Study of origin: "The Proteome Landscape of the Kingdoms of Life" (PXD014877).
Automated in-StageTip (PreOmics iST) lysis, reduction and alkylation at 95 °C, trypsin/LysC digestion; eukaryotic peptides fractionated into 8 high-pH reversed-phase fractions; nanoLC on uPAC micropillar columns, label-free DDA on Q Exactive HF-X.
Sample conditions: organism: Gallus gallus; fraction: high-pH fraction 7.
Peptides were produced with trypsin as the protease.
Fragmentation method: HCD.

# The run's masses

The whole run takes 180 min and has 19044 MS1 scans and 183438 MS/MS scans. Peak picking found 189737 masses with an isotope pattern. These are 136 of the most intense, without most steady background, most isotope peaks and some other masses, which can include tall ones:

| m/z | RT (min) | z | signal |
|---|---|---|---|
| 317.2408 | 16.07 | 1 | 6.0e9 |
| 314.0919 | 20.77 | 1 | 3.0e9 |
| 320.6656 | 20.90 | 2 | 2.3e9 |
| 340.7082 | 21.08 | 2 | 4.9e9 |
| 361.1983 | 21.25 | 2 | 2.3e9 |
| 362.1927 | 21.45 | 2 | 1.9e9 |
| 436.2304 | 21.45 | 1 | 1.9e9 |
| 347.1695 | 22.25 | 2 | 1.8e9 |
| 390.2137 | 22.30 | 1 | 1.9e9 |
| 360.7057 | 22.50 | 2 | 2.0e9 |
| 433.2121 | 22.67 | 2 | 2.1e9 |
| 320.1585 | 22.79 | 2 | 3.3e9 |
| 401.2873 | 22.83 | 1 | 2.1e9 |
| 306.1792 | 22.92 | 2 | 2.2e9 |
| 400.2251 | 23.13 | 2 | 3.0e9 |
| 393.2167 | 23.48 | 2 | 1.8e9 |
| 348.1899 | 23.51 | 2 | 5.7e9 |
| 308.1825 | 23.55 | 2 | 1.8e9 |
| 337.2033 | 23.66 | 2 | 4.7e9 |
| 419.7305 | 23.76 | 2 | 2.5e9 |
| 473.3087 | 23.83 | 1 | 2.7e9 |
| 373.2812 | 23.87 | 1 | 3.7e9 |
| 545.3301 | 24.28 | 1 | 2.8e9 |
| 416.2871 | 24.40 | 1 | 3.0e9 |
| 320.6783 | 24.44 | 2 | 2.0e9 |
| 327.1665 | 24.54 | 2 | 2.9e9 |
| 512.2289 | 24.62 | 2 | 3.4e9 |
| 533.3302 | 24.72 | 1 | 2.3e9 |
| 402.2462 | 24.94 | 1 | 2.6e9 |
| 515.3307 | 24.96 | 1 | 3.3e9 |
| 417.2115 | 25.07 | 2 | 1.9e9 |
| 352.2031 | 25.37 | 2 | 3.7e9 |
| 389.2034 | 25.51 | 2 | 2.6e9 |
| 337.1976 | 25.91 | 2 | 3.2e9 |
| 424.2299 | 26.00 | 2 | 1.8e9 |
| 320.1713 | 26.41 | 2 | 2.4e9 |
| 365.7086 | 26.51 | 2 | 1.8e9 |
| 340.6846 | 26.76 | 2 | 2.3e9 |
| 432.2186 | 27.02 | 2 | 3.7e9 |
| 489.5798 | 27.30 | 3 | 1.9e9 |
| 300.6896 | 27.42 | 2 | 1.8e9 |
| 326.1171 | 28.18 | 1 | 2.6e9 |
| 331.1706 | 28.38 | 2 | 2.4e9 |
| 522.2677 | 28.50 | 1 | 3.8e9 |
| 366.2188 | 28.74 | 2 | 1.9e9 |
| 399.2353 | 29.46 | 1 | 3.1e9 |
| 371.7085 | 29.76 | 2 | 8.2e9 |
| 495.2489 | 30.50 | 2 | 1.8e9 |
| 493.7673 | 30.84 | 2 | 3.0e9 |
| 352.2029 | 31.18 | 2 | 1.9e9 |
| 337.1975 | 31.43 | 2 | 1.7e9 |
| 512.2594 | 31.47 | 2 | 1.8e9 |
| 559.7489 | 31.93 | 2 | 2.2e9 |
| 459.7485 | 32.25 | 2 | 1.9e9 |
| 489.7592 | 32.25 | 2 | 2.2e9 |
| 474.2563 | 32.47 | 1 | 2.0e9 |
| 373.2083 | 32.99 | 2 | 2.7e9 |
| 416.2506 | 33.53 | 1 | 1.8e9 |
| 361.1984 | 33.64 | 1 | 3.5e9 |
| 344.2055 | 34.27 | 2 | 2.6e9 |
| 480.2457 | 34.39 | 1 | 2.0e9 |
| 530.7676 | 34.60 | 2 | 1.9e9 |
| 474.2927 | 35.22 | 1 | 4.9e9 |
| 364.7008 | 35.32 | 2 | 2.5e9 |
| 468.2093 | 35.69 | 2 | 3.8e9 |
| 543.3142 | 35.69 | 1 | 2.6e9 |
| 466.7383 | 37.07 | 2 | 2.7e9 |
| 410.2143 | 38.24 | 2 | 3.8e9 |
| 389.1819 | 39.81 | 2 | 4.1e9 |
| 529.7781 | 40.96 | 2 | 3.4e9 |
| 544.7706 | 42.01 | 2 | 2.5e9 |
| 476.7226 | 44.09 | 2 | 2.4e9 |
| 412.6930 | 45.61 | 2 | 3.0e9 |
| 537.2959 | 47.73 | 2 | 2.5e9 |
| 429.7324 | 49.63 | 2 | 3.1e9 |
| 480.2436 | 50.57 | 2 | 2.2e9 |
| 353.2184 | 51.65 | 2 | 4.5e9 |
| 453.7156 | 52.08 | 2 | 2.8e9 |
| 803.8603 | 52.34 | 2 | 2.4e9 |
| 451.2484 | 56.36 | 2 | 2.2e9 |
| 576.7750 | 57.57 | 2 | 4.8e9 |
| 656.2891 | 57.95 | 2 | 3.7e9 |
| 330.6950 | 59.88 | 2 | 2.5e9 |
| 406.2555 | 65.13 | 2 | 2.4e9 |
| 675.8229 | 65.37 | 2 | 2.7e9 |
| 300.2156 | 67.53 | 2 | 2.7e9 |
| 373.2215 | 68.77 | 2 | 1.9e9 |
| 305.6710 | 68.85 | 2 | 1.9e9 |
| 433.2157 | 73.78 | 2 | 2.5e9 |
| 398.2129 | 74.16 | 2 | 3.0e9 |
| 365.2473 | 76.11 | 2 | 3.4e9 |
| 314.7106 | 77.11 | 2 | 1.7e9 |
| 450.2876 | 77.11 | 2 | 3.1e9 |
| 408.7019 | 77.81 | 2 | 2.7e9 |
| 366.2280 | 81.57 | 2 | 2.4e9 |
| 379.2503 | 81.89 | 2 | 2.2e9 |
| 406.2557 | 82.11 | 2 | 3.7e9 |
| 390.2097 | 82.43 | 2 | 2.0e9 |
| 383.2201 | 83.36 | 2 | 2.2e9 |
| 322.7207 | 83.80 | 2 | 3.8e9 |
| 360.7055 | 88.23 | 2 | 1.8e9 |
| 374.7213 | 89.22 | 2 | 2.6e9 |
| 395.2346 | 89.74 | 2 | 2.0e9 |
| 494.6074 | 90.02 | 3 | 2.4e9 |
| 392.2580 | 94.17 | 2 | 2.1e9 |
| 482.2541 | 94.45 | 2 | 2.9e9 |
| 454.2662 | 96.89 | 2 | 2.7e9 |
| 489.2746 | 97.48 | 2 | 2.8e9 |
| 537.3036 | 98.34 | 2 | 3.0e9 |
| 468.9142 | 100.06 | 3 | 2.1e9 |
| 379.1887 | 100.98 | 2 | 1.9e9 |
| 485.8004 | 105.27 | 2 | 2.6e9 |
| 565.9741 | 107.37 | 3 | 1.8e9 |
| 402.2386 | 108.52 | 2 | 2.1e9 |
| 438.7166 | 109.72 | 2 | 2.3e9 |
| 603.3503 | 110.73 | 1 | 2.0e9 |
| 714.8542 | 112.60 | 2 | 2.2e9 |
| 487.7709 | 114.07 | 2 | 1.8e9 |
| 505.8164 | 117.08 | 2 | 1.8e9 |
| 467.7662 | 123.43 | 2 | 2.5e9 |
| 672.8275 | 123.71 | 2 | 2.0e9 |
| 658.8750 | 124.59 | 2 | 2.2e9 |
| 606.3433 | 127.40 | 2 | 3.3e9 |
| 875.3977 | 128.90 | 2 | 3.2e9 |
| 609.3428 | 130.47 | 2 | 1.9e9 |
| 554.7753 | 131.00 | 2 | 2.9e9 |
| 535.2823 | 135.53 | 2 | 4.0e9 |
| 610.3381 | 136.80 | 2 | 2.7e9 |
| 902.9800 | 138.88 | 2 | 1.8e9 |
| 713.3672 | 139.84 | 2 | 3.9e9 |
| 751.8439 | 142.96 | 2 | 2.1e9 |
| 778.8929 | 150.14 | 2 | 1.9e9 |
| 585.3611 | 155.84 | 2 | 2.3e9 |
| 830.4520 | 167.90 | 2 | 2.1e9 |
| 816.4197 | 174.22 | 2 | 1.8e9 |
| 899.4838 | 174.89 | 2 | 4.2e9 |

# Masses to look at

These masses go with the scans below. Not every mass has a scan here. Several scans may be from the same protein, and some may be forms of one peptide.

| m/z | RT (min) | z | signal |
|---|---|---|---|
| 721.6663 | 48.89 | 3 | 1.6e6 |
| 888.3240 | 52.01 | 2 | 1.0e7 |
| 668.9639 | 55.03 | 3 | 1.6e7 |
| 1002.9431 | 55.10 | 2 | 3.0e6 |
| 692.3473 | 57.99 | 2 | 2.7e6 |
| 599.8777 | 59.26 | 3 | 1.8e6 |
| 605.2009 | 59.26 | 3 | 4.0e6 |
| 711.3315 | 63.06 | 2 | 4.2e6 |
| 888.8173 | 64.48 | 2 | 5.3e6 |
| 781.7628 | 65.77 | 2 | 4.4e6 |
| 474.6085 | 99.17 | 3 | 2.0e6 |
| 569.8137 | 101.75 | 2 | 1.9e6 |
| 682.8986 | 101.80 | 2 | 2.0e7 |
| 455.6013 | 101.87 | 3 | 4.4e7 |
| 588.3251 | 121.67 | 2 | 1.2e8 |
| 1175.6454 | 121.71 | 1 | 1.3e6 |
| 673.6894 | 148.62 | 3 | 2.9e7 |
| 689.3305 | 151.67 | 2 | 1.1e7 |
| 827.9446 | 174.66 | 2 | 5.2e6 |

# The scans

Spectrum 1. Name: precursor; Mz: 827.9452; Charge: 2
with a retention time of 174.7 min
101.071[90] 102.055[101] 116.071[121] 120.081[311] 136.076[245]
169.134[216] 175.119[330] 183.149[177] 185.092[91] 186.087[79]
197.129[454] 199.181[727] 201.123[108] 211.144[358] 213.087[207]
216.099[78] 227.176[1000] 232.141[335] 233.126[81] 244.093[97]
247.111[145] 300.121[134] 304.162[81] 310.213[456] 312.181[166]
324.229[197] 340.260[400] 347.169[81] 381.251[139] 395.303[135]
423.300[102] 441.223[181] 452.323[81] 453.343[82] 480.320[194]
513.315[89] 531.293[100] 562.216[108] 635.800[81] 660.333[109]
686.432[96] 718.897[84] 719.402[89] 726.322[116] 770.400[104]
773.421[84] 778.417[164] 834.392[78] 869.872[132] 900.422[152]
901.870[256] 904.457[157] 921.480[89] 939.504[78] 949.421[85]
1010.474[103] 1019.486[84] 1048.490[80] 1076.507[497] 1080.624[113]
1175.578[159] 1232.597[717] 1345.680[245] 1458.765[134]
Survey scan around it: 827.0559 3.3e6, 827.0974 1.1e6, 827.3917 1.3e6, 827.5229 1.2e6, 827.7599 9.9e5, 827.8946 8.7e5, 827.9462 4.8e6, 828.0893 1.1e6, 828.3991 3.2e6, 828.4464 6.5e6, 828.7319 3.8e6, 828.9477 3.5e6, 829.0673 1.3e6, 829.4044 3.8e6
Rank 1: VPLIGVGDMIEAIN[+0.9840]GR - 95%
Protein: GIPC PDZ domain containing family member 1 (GIPC1, A0A8V0XKL1)
Interpreted peaks: {"y1": 175.119, "y2": 232.141, "y3": 347.169, "y5": 531.293, "y6": 660.333, "y7": 773.421, "y8": 904.457, "y9": 1019.486, "y10": 1076.507, "y11": 1175.578, "y12": 1232.597, "y13": 1345.680, "y14": 1458.765, "y15^2": 778.417, "b2": 197.129, "b3": 310.213, "b4": 423.300, "b5": 480.320, "a2": 169.134, "a4": 395.303, "a5": 452.323, "internal PLI": 324.229, "internal PLIG": 381.251, "imm(E)": 102.055}

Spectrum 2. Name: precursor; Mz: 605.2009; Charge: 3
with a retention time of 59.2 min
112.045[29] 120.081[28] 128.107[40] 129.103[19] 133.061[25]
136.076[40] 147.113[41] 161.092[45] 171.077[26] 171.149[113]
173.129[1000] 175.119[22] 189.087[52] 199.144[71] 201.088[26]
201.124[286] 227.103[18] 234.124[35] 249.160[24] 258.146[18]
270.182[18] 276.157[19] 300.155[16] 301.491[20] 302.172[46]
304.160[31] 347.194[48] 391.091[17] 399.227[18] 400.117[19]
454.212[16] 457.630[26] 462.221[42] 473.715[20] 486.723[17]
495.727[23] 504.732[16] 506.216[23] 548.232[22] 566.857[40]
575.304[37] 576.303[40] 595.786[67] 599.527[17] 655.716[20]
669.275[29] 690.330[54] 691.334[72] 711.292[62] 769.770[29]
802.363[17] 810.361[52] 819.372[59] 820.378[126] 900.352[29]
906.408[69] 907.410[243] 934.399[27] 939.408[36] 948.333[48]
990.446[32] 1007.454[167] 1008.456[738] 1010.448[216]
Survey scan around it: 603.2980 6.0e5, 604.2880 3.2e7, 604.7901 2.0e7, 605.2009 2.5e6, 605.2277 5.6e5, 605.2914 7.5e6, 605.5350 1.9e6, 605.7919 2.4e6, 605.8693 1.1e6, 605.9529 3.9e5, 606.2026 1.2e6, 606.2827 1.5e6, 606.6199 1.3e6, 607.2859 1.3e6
Rank 1: DC[+57.0215]DLQEDAC[+57.0215]YNC[+57.0215]GR with a calcium ion in place of two protons (+37.947 Da); the site is not settled - 40%
Protein: CCHC-type zinc finger nucleic acid binding protein (CNBP, A0A8V1AB65), if the peptide is right
Interpreted peaks: {"y1": 175.119, "y4": 506.216, "y5": 669.275, "y7": 900.352, "y10^2": 655.716, "y12^2": 769.770, "y13^3": 566.857, "b3": 391.091, "precursor-17^3": 599.527, "imm(Y)": 136.076}

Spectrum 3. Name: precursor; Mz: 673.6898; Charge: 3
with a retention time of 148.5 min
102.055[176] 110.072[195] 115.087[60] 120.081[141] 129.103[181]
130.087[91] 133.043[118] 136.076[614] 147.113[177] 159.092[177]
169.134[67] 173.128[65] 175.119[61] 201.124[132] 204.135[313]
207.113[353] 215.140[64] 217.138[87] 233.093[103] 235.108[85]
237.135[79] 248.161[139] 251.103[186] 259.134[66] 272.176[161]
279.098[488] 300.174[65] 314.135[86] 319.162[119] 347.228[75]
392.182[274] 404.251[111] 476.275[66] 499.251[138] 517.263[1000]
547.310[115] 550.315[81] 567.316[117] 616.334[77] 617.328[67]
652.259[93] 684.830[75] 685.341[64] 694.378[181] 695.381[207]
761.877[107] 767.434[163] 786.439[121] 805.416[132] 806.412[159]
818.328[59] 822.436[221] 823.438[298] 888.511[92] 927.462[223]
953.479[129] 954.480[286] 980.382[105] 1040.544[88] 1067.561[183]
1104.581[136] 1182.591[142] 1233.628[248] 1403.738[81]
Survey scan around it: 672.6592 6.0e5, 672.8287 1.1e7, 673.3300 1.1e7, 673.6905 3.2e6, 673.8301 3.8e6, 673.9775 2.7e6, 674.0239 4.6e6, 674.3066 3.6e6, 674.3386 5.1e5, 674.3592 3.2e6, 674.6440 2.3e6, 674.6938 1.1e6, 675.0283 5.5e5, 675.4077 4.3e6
Rank 1: WIIHPQLSEELGVPTDGK - 99%
Protein: tRNA pseudouridine synthase Pus10 (PUS10, E1C8Y6)
Interpreted peaks: {"y1": 147.113, "y2": 204.135, "y3": 319.162, "y5": 517.263, "y5^2": 259.134, "y6": 616.334, "y8": 786.439, "b2": 300.174, "b4": 550.315, "b7": 888.511, "b9": 1104.581, "b10": 1233.628, "b12": 1403.738, "y1-18": 129.103, "y1-17": 130.087, "y5-18": 499.251, "a2": 272.176, "internal PTD": 314.135, "imm(E)": 102.055, "imm(H)": 110.072, "imm(W)": 159.092}

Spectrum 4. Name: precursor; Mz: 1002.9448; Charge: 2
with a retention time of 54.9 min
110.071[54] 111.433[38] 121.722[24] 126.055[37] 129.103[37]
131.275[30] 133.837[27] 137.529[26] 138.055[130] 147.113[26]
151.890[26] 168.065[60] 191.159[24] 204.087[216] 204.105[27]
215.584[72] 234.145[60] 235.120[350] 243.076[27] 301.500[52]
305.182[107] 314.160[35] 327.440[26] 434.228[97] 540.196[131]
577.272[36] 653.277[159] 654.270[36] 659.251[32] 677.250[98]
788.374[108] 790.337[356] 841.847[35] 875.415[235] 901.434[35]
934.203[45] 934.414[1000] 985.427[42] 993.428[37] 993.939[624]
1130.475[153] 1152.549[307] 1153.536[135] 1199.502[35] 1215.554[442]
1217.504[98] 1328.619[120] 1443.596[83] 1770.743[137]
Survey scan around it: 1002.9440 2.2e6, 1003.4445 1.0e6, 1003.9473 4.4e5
Rank 1: HPPDDDIPQDSPEQEASK - 50% / HPPDDDLPQDSPEQEASK - 50%
Protein: Forkhead box J3 (FOXJ3, A0A3Q3AWD2)
Interpreted peaks (first sequence): {"y1": 147.113, "y2": 234.145, "y3": 305.182, "y4": 434.228, "y7": 788.374, "y8": 875.415, "y11": 1215.554, "y12": 1328.619, "y16": 1770.743, "y17^2": 934.414, "b2": 235.120, "b6": 677.250, "b7": 790.337, "b10": 1130.475, "b11": 1217.504, "b13": 1443.596, "y1-18": 129.103, "b3-18": 314.160, "b6-18": 659.251, "b11-18": 1199.502, "b15-18^2": 841.847, "precursor-18^2": 993.939, "internal PPDDD": 540.196, "internal PPDDDI": 653.277, "internal PQDSPE": 654.270, "imm(H)": 110.071}

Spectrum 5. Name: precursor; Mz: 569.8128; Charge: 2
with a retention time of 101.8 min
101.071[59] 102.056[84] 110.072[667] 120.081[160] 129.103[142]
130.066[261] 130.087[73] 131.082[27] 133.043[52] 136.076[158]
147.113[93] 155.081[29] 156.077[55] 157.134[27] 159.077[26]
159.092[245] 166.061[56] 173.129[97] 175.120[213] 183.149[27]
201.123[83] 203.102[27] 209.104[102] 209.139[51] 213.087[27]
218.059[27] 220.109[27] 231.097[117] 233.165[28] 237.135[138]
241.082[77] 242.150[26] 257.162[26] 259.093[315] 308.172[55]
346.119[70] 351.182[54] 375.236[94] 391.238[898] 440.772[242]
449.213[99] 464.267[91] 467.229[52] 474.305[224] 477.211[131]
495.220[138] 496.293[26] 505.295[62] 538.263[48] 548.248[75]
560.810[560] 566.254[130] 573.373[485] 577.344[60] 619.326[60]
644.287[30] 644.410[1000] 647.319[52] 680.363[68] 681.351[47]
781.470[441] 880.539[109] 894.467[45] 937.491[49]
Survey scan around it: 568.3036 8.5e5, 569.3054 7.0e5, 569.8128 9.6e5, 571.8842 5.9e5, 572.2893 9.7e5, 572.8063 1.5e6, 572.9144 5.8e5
Rank 1: EEVHAVVTVR - 99%
Protein: AP-2 complex subunit sigma (AP2S1, P53680, Homo sapiens)
Interpreted peaks: {"y1": 175.120, "y3": 375.236, "y4": 474.305, "y5": 573.373, "y6": 644.410, "y7": 781.470, "y7^2": 391.238, "y8": 880.539, "y8^2": 440.772, "y9^2": 505.295, "b2": 259.093, "b4": 495.220, "b5": 566.254, "y2-17": 257.162, "y9-18^2": 496.293, "b2-18": 241.082, "b4-18": 477.211, "b5-18": 548.248, "b6-18": 647.319, "a1": 102.056, "a2": 231.097, "a4": 467.229, "a5": 538.263, "precursor-18^2": 560.810, "internal VT-28": 173.129, "internal VT": 201.123, "internal HA": 209.104, "internal VH-28": 209.139, "internal VH": 237.135, "internal VHA": 308.172, "imm(H)": 110.072}

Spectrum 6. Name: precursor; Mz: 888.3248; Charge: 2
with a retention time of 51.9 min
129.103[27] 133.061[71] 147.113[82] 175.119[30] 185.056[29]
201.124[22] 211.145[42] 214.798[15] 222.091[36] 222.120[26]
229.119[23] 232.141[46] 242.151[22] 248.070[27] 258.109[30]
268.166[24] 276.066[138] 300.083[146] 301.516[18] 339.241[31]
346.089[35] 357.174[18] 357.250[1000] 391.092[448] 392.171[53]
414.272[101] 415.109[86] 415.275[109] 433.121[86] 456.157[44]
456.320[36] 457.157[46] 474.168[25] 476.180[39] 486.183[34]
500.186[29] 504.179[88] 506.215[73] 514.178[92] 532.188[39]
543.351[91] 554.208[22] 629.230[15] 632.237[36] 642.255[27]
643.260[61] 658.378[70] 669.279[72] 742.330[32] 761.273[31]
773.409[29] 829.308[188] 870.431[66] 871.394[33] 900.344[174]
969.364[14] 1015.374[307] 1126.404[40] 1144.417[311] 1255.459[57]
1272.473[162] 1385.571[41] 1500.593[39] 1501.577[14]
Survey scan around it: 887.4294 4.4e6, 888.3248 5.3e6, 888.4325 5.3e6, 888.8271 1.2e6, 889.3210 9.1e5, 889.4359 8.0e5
Rank 1: DC[+57.0215]DLQEDAC[+57.0215]YNC[+57.0215]GR - 99%
Protein: CCHC-type zinc finger nucleic acid binding protein (CNBP, A0A8V1AB65)
Interpreted peaks: {"y1": 175.119, "y2": 232.141, "y3": 392.171, "y4": 506.215, "y5": 669.279, "y6": 829.308, "y7": 900.344, "y8": 1015.374, "y9": 1144.417, "y10": 1272.473, "y11": 1385.571, "y12": 1500.593, "b2": 276.066, "b3": 391.092, "b4": 504.179, "b5": 632.237, "b6": 761.273, "y9-18": 1126.404, "y10-17": 1255.459, "a2": 248.070, "a4": 476.180, "internal DL-28": 201.124, "internal DL": 229.119, "internal LQ": 242.151, "internal QE": 258.109}

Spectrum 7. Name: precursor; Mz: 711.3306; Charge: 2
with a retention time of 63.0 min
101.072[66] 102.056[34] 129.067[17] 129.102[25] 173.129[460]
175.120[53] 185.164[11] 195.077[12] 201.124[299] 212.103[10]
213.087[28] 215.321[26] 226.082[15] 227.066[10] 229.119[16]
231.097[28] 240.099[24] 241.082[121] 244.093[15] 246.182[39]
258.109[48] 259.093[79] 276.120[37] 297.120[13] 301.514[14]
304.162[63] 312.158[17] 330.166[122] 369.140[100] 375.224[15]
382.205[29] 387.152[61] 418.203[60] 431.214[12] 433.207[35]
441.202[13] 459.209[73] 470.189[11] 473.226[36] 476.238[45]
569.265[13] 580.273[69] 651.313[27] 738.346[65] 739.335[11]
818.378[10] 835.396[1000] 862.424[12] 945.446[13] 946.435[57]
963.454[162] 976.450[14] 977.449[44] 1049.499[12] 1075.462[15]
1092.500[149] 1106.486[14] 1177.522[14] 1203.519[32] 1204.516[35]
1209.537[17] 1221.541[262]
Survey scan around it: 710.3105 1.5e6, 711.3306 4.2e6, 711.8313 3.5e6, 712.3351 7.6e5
Rank 1: TVEEQPSAFEER - 99%
Protein: GIPC PDZ domain containing family member 1 (GIPC1, A0A8V0XKL1)
Interpreted peaks: {"y1": 175.120, "y2": 304.162, "y3": 433.207, "y4": 580.273, "y5": 651.313, "y6": 738.346, "y7": 835.396, "y7^2": 418.203, "y8": 963.454, "y9": 1092.500, "y10": 1221.541, "b2": 201.124, "b3": 330.166, "b4": 459.209, "y7-17": 818.378, "y8-18": 945.446, "y8-17": 946.435, "y8-18^2": 473.226, "y9-17": 1075.462, "y10-18": 1203.519, "y10-17": 1204.516, "b3-18": 312.158, "b4-18": 441.202, "b5-18": 569.265, "a2": 173.129, "a4": 431.214, "internal VE": 229.119, "internal EE-28": 231.097, "internal EQ-18": 240.099, "internal EE-18": 241.082, "internal EQ": 258.109, "internal EE": 259.093, "internal EEQ-18": 369.140, "internal EEQ": 387.152, "imm(Q)": 101.072, "imm(E)": 102.056}

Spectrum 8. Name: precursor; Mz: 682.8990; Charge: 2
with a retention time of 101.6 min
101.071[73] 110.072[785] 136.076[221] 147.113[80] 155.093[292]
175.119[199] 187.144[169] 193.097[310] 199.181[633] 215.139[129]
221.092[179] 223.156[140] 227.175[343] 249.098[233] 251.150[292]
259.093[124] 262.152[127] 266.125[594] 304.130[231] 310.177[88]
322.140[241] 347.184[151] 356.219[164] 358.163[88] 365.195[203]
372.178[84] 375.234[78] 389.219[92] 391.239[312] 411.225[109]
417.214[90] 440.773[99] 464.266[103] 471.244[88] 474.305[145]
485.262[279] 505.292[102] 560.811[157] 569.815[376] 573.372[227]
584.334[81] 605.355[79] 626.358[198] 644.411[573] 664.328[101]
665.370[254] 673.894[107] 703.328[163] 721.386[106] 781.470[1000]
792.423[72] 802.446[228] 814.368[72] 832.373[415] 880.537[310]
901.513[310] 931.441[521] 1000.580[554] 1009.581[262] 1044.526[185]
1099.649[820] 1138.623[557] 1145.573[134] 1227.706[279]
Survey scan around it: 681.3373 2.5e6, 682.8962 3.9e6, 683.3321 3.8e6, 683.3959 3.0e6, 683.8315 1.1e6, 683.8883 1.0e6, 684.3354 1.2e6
Against scan 5, the neutral mass is about 226.17 Da heavier. Recurring here: scan 5's y4, y5, y6, y7, y7^2, y8, y8^2 and y9^2. Moved by the same mass: scan 5's b2 to 485.262 (b4 here), b4 to 721.386 (b6 here), b5 to 792.423 (b7 here).
Rank 1: LIEEVHAVVTVR - 99%
Protein: AP-2 complex subunit sigma (AP2S1, P53680, Homo sapiens)
Interpreted peaks: {"y1": 175.119, "y3": 375.234, "y4": 474.305, "y5": 573.372, "y6": 644.411, "y7": 781.470, "y7^2": 391.239, "y8": 880.537, "y8^2": 440.773, "y9": 1009.581, "y9^2": 505.292, "y10": 1138.623, "y10^2": 569.815, "y11^2": 626.358, "b2": 227.175, "b3": 356.219, "b4": 485.262, "b5": 584.334, "b6": 721.386, "b7": 792.423, "y10-18^2": 560.811, "a2": 199.181, "precursor-18^2": 673.894, "internal EE": 259.093, "internal EEV": 358.163, "internal IEE": 372.178, "internal IEEV": 471.244, "imm(H)": 110.072}
Looks chimeric with: GYTLVEYETYK (2+, m/z 683.33): y1 147.113, b2 221.092, y2 310.177, b3 322.140, y3 411.225, y5 703.328, y6 832.373, y7 931.441, y8 1044.526, y9 1145.573

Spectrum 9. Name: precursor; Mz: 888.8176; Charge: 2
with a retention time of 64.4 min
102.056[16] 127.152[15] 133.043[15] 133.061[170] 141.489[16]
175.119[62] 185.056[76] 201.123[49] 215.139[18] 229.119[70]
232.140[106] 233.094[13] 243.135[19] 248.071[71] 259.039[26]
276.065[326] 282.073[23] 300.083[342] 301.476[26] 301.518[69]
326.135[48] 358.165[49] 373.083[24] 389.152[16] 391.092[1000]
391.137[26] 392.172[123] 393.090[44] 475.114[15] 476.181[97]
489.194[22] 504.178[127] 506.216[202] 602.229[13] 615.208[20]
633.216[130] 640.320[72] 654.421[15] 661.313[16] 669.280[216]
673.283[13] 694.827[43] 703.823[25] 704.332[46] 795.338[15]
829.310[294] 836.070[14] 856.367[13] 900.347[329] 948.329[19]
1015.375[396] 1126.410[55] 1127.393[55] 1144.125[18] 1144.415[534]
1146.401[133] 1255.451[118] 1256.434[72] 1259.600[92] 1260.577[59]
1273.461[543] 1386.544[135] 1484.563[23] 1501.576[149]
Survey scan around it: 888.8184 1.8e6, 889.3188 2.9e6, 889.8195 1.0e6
Against scan 6, the neutral mass is about 0.99 Da heavier. Recurring here: that scan's y2, y3, y4, y5, y6, y7, y8 and y9. Shifted by that mass: scan 6's b5 to 633.216, y10 to 1273.461, y11 to 1386.544, y12 to 1501.576.
Rank 1: DC[+57.0215]DLQ[+0.9840]EDAC[+57.0215]YNC[+57.0215]GR - 99%
Protein: CCHC-type zinc finger nucleic acid binding protein (CNBP, A0A8V1AB65)
Interpreted peaks: {"y1": 175.119, "y2": 232.140, "y3": 392.172, "y4": 506.216, "y5": 669.280, "y6": 829.310, "y7": 900.347, "y8": 1015.375, "y9": 1144.415, "y10": 1273.461, "y11": 1386.544, "y12": 1501.576, "b2": 276.065, "b3": 391.092, "b4": 504.178, "b5": 633.216, "b8": 948.329, "y4-17": 489.194, "y9-18": 1126.410, "y9-17": 1127.393, "y10-18": 1255.451, "y10-17": 1256.434, "b3-18": 373.083, "b5-18": 615.208, "a2": 248.071, "a4": 476.181, "internal DL-28": 201.123, "internal LQ[+0.9840]-28": 215.139, "internal DL": 229.119, "internal LQ[+0.9840]": 243.135, "internal C[+57.0215]DL": 389.152, "imm(E)": 102.056, "imm(C(cam))": 133.043}

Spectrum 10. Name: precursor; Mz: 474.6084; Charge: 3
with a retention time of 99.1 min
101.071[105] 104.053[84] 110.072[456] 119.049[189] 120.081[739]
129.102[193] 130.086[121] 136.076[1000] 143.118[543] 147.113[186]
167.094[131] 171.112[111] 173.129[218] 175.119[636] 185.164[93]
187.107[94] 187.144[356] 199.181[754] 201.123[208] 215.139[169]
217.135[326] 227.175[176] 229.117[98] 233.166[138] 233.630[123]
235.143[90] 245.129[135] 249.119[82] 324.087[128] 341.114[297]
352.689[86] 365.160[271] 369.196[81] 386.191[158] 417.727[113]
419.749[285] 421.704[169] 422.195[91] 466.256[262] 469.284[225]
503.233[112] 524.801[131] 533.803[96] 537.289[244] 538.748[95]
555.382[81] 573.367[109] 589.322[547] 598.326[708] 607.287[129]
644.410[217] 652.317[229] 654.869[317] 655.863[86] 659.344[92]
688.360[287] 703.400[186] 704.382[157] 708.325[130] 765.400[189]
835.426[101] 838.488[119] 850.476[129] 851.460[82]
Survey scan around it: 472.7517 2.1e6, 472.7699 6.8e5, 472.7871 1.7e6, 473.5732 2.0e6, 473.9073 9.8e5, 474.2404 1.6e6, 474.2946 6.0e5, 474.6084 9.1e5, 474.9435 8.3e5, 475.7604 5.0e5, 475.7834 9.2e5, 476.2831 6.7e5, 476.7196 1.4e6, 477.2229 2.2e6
Against scan 8, the neutral mass is about 57.02 Da heavier. Recurring here: that scan's b2, y1, y5 and y6. Shifted by that mass, divided by the ion's charge: scan 8's y7 to 838.488, y7^2 to 419.749, y8^2 to 469.284, y9^2 to 533.803, y10^2 to 598.326.
Rank 1: LIEEVH[+57.0215]AVVTVR - 90%
Protein: AP-2 complex subunit sigma (AP2S1, P53680, Homo sapiens)
Interpreted peaks: {"y1": 175.119, "y5": 573.367, "y6": 644.410, "y7": 838.488, "y7^2": 419.749, "y8^2": 469.284, "y9^2": 533.803, "y10^2": 598.326, "y11^2": 654.869, "b2": 227.175, "y9-18^2": 524.801, "y10-18^2": 589.322, "a2": 199.181, "imm(H)": 110.072}

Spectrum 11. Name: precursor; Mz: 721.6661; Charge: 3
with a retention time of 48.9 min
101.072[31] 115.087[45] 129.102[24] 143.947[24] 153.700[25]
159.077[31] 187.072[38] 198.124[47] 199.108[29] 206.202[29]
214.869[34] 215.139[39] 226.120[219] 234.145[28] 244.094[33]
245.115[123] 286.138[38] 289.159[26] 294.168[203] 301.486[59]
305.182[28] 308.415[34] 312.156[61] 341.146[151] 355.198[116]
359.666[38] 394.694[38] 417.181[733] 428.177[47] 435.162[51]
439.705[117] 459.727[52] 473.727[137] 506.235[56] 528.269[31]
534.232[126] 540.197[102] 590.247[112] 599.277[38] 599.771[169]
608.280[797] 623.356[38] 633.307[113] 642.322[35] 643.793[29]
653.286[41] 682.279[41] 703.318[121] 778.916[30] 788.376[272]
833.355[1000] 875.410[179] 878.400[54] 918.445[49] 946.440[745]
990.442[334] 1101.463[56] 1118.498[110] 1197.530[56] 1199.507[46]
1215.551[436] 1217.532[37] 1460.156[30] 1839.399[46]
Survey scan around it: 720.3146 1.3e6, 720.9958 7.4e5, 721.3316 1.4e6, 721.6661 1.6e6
Rank 1: RHPPDDDIPQDSPEQEASK isolated at M+2 - 50% / RHPPDDDLPQDSPEQEASK isolated at M+2 - 50%
Protein: Forkhead box J3 (FOXJ3, A0A3Q3AWD2)
Interpreted peaks (first sequence): {"y2": 234.145, "y3": 305.182, "y7": 788.376, "y7^2": 394.694, "y8": 875.410, "y9": 990.442, "y10": 1118.498, "y11": 1215.551, "y11^2": 608.280, "b2": 294.168, "b6^2": 359.666, "b7": 833.355, "b7^2": 417.181, "b8": 946.440, "b8^2": 473.727, "b11^2": 643.793, "y1-18": 129.102, "y10-17": 1101.463, "y11-18": 1197.530, "y11-18^2": 599.277, "y11-17^2": 599.771, "a8": 918.445, "internal AS": 159.077, "internal PQ-28": 198.124, "internal PQ": 226.120, "internal QD": 244.094, "internal PQD": 341.146, "internal PQDS": 428.177, "internal PPDDD": 540.197, "imm(Q)": 101.072}

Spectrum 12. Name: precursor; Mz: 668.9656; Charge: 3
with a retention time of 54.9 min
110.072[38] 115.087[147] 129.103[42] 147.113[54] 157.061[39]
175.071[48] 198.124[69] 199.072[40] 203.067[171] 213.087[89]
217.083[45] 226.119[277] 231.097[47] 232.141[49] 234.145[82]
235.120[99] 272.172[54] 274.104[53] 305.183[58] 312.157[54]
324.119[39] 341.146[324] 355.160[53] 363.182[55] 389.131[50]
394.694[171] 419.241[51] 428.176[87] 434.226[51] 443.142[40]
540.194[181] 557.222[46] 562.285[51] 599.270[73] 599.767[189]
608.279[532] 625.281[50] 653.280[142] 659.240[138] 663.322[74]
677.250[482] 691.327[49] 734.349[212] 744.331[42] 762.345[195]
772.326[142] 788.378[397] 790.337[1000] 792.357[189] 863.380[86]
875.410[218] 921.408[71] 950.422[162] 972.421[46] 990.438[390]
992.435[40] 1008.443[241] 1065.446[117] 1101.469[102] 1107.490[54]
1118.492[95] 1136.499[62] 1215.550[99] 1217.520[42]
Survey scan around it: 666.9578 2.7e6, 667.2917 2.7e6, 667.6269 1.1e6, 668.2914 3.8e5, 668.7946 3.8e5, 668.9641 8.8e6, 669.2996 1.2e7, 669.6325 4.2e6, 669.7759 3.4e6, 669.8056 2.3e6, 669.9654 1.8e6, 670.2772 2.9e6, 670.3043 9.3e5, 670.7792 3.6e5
Rank 1: HPPDDDIPQDSPEQEASK - 50% / HPPDDDLPQDSPEQEASK - 50%
Protein: Forkhead box J3 (FOXJ3, A0A3Q3AWD2)
Interpreted peaks (first sequence): {"y1": 147.113, "y2": 234.145, "y3": 305.183, "y4": 434.226, "y5": 562.285, "y6": 691.327, "y7": 788.378, "y7^2": 394.694, "y8": 875.410, "y9": 990.438, "y10": 1118.492, "y11": 1215.550, "y11^2": 608.279, "b2": 235.120, "b6": 677.250, "b7": 790.337, "b11": 1217.520, "y1-18": 129.103, "y9-18": 972.421, "y10-17": 1101.469, "y11-18^2": 599.270, "y11-17^2": 599.767, "b6-18": 659.240, "b7-18": 772.326, "a7": 762.345, "internal PQ-28": 198.124, "internal PD": 213.087, "internal PQ": 226.119, "internal PQD": 341.146, "internal PEQ": 355.160, "internal PQDS": 428.176, "internal PDDD": 443.142, "internal PPDDD": 540.194, "internal PPDDDI": 653.280, "imm(H)": 110.072}
Looks chimeric with: SDADSEGEEFPR (2+, m/z 669.78): b2 203.067, y2 272.172, b3 274.104, b4 389.131, y3 419.241, y6 734.349, y8 950.422, y9 1065.446

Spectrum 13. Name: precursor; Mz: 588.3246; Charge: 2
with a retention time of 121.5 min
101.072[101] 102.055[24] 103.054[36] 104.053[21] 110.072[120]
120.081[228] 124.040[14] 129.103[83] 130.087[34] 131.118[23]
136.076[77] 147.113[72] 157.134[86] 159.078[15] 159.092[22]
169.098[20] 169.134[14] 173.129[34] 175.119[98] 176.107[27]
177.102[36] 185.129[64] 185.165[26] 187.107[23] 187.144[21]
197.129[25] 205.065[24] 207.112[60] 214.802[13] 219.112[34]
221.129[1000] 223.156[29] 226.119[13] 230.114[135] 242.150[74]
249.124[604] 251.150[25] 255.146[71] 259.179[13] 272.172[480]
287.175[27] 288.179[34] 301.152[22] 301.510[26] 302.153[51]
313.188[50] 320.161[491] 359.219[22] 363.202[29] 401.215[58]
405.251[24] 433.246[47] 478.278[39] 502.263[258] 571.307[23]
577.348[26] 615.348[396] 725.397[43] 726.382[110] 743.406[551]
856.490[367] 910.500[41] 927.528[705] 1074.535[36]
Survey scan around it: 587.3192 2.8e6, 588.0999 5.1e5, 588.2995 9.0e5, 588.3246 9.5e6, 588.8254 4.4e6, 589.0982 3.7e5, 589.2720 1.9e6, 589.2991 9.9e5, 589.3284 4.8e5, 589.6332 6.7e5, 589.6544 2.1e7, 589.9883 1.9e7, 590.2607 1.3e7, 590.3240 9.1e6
Rank 1: TFALQLTEPR - 99%
Protein: GIPC PDZ domain containing family member 1 (GIPC1, A0A8V0XKL1)
Interpreted peaks: {"y1": 175.119, "y2": 272.172, "y3": 401.215, "y4": 502.263, "y5": 615.348, "y6": 743.406, "y7": 856.490, "y8": 927.528, "b2": 249.124, "b3": 320.161, "b4": 433.246, "y2-17": 255.146, "y6-18": 725.397, "y6-17": 726.382, "y6-18^2": 363.202, "y8-17": 910.500, "b3-18": 302.153, "a2": 221.129, "a4": 405.251, "internal AL-28": 157.134, "internal AL": 185.129, "internal FA": 219.112, "internal LQ": 242.150, "internal ALQ": 313.188, "imm(Q)": 101.072, "imm(E)": 102.055, "imm(F)": 120.081}

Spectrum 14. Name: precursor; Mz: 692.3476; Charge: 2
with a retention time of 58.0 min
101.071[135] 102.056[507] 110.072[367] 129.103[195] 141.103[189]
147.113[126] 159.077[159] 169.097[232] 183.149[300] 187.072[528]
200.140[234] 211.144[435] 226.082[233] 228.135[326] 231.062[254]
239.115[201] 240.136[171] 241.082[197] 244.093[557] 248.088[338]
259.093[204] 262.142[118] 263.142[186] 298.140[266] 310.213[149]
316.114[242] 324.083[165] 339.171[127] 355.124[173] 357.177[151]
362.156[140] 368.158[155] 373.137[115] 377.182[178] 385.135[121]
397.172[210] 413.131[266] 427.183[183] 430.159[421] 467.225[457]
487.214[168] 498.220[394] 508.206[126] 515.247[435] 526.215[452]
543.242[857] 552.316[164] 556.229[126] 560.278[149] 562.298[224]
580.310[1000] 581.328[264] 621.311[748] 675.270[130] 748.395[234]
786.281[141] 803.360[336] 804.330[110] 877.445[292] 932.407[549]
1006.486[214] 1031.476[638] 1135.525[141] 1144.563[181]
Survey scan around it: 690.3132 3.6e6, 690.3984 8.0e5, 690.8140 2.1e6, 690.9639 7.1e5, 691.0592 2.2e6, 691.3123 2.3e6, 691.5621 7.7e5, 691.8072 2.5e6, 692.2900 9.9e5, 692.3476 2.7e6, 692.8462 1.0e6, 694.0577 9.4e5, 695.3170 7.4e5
Rank 1: AAPLVENEEAAGGR - 90%
Protein: GIPC PDZ domain containing family member 1 (GIPC1, A0A8V0XKL1)
Interpreted peaks: {"y6": 560.278, "y8": 803.360, "y9": 932.407, "y10": 1031.476, "y11": 1144.563, "y12^2": 621.311, "b3": 240.136, "b6": 581.328, "b10-18": 1006.486, "b12-17": 1135.525, "internal PLV": 310.213, "internal ENE-18": 355.124, "internal ENE": 373.137, "imm(E)": 102.056}

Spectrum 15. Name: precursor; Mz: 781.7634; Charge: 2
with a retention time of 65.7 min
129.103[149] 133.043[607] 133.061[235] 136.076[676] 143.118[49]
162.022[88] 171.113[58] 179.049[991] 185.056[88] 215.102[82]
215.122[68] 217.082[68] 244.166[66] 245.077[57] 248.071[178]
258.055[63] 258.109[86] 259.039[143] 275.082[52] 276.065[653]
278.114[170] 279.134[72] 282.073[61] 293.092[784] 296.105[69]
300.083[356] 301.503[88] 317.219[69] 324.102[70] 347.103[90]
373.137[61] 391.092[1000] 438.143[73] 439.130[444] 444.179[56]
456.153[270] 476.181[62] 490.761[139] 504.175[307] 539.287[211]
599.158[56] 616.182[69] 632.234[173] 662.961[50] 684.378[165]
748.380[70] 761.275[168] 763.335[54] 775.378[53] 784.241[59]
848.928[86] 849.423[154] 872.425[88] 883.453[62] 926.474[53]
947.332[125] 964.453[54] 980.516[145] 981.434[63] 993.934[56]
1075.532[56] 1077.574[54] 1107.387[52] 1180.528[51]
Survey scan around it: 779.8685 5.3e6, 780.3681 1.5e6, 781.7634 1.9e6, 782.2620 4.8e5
Against scan 6, this peptide measures about 213.12 Da lighter. Recurring here: scan 6's b2, b3, b4, b5 and b6. Shifted by that mass: that scan's y3 to 179.049 (y1 here), y4 to 293.092 (y2 here), y5 to 456.153 (y3 here), y6 to 616.182 (y4 here).
Rank 1: DC[+57.0215]DLQEDAC[+57.0215]YNC[+57.0215] - 99%
Protein: CCHC-type zinc finger nucleic acid binding protein (CNBP, A0A8V1AB65)
Interpreted peaks: {"y1": 179.049, "y2": 293.092, "y3": 456.153, "y4": 616.182, "b2": 276.065, "b3": 391.092, "b4": 504.175, "b5": 632.234, "b6": 761.275, "b8": 947.332, "y2-18": 275.082, "y3-18": 438.143, "y3-17": 439.130, "y4-17": 599.158, "y6-18": 784.241, "b2-18": 258.055, "a2": 248.071, "a4": 476.181, "internal ED-28": 217.082, "internal ED": 245.077, "internal QE": 258.109, "internal YN": 278.114, "internal C[+57.0215]Y-28": 296.105, "internal C[+57.0215]Y": 324.102, "internal DAC[+57.0215]": 347.103, "internal QED": 373.137, "imm(C(cam))": 133.043, "imm(Y)": 136.076}

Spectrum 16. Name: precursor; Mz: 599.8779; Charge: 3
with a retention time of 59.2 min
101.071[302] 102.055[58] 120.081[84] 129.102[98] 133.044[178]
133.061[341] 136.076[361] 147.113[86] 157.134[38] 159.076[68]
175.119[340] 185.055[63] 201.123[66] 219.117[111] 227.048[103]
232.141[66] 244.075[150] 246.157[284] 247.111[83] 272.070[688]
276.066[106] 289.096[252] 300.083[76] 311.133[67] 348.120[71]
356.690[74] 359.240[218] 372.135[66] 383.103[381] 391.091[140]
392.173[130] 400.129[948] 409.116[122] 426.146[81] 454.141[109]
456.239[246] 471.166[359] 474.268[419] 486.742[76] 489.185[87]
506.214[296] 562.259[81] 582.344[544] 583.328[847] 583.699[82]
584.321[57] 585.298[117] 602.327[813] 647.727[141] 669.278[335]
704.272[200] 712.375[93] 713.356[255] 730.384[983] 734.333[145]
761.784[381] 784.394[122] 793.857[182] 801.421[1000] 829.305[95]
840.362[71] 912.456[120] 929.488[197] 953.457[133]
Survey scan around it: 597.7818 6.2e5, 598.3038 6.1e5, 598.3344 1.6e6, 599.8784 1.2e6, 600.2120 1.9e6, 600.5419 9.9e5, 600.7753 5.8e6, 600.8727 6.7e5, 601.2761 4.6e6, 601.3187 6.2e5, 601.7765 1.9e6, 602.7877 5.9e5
Compared with scan 6, this peptide measures about 21.98 Da heavier. Shared peaks include scan 6's b2, b3, y1, y2, y3, y4, y5 and y6.
Rank 1: DC[+57.0215]DLQEDAC[+57.0215]YNC[+57.0215]GR, carrying a sodium ion in place of a proton (+21.982 Da) at an undetermined site - 90%
Protein: CCHC-type zinc finger nucleic acid binding protein (CNBP, A0A8V1AB65)
Interpreted peaks: {"y1": 175.119, "y2": 232.141, "y3": 392.173, "y4": 506.214, "y5": 669.278, "y6": 829.305, "y9^2": 583.699, "y10^2": 647.727, "y11^2": 704.272, "y12^2": 761.784, "b2": 276.066, "b3": 391.091, "y4-17": 489.185, "imm(Q)": 101.071, "imm(C(cam))": 133.044, "imm(Y)": 136.076}

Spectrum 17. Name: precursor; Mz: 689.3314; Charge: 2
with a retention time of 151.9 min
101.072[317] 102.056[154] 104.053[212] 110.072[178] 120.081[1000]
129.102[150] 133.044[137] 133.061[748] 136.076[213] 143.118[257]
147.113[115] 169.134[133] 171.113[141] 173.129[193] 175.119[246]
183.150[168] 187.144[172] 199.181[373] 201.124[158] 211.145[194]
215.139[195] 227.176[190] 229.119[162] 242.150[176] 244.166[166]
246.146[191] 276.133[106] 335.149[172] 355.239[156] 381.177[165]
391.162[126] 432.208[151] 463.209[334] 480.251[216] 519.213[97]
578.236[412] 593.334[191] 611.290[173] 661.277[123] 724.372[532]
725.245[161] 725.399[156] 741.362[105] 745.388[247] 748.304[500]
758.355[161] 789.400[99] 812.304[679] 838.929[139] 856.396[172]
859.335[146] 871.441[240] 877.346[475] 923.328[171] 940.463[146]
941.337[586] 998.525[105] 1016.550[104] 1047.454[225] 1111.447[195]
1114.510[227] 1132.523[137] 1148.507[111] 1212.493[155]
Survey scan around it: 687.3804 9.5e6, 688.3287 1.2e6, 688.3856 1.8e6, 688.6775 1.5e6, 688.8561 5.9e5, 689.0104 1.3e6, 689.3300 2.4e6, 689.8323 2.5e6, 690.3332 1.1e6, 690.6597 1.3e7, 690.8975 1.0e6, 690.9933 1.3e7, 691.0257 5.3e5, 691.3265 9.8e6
Rank 1: IPPGEVMFC[+57.0215]TLN - 99%
Protein: GIPC PDZ domain containing family member 1 (GIPC1, A0A8V0XKL1)
Interpreted peaks: {"y1": 133.061, "y2": 246.146, "b2": 211.145, "b6": 593.334, "b7": 724.372, "b8": 871.441, "b10": 1132.523, "y2-17": 229.119, "b10-18": 1114.510, "a2": 183.150, "internal PPGE": 381.177, "internal PPGEVM": 611.290, "imm(E)": 102.056, "imm(M)": 104.053, "imm(F)": 120.081, "imm(C(cam))": 133.044}

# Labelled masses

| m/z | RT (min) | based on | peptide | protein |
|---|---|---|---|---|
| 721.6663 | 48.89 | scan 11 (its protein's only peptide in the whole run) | RHPPDDDIPQDSPEQEASK isolated at M+2 (I or L uncertain) | FOXJ3 (rests on one peptide) |
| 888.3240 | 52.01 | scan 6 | DC[+57.0215]DLQEDAC[+57.0215]YNC[+57.0215]GR | CNBP |
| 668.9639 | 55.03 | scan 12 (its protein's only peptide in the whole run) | HPPDDDIPQDSPEQEASK (I or L uncertain) | FOXJ3 (rests on one peptide) |
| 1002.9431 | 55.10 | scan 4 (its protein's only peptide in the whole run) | HPPDDDIPQDSPEQEASK (I or L uncertain) | FOXJ3 (rests on one peptide) |
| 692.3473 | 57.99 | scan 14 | AAPLVENEEAAGGR | GIPC1 |
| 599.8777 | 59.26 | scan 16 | DC[+57.0215]DLQEDAC[+57.0215]YNC[+57.0215]GR, carrying a sodium ion in place of a proton (+21.982 Da) at an undetermined site | CNBP |
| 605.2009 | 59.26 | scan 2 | DC[+57.0215]DLQEDAC[+57.0215]YNC[+57.0215]GR with a calcium ion in place of two protons (+37.947 Da) (unlocalised) (only a guess) | CNBP, if the peptide is right |
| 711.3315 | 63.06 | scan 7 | TVEEQPSAFEER | GIPC1 |
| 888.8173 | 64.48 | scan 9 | DC[+57.0215]DLQ[+0.9840]EDAC[+57.0215]YNC[+57.0215]GR | CNBP |
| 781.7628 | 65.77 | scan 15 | DC[+57.0215]DLQEDAC[+57.0215]YNC[+57.0215] | CNBP |
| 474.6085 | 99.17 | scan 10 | LIEEVH[+57.0215]AVVTVR | AP2S1 |
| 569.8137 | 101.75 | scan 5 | EEVHAVVTVR | AP2S1 |
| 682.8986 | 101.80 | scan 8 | LIEEVHAVVTVR | AP2S1 |
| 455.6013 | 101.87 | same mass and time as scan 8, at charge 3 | LIEEVHAVVTVR | AP2S1 |
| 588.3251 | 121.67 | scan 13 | TFALQLTEPR | GIPC1 |
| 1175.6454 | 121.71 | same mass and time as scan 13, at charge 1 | TFALQLTEPR | GIPC1 |
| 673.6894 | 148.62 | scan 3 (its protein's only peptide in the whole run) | WIIHPQLSEELGVPTDGK | PUS10 (rests on one peptide) |
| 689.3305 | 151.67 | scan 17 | IPPGEVMFC[+57.0215]TLN | GIPC1 |
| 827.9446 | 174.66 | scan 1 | VPLIGVGDMIEAIN[+0.9840]GR | GIPC1 |

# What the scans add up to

- Scans 1, 7, 13, 14 and 17: 5 peptides of GIPC PDZ domain containing family member 1 (GIPC1, A0A8V0XKL1). These scans cover residues 11-24, 99-110, 176-191, 213-222 and 258-269 of its 339 residues.
- Scans 4, 11 and 12: 2 peptides of Forkhead box J3 (FOXJ3, A0A3Q3AWD2). These scans cover residues 166-184 of its 555 residues.
- Scans 5, 8 and 10: 2 peptides of AP-2 complex subunit sigma (AP2S1, P53680, Homo sapiens). These scans cover residues 31-42 of its 142 residues.
- Scans 6, 9, 15 and 16: 2 peptides of CCHC-type zinc finger nucleic acid binding protein (CNBP, A0A8V1AB65). These scans cover residues 60-73 of its 171 residues. Scan 2 may belong here too.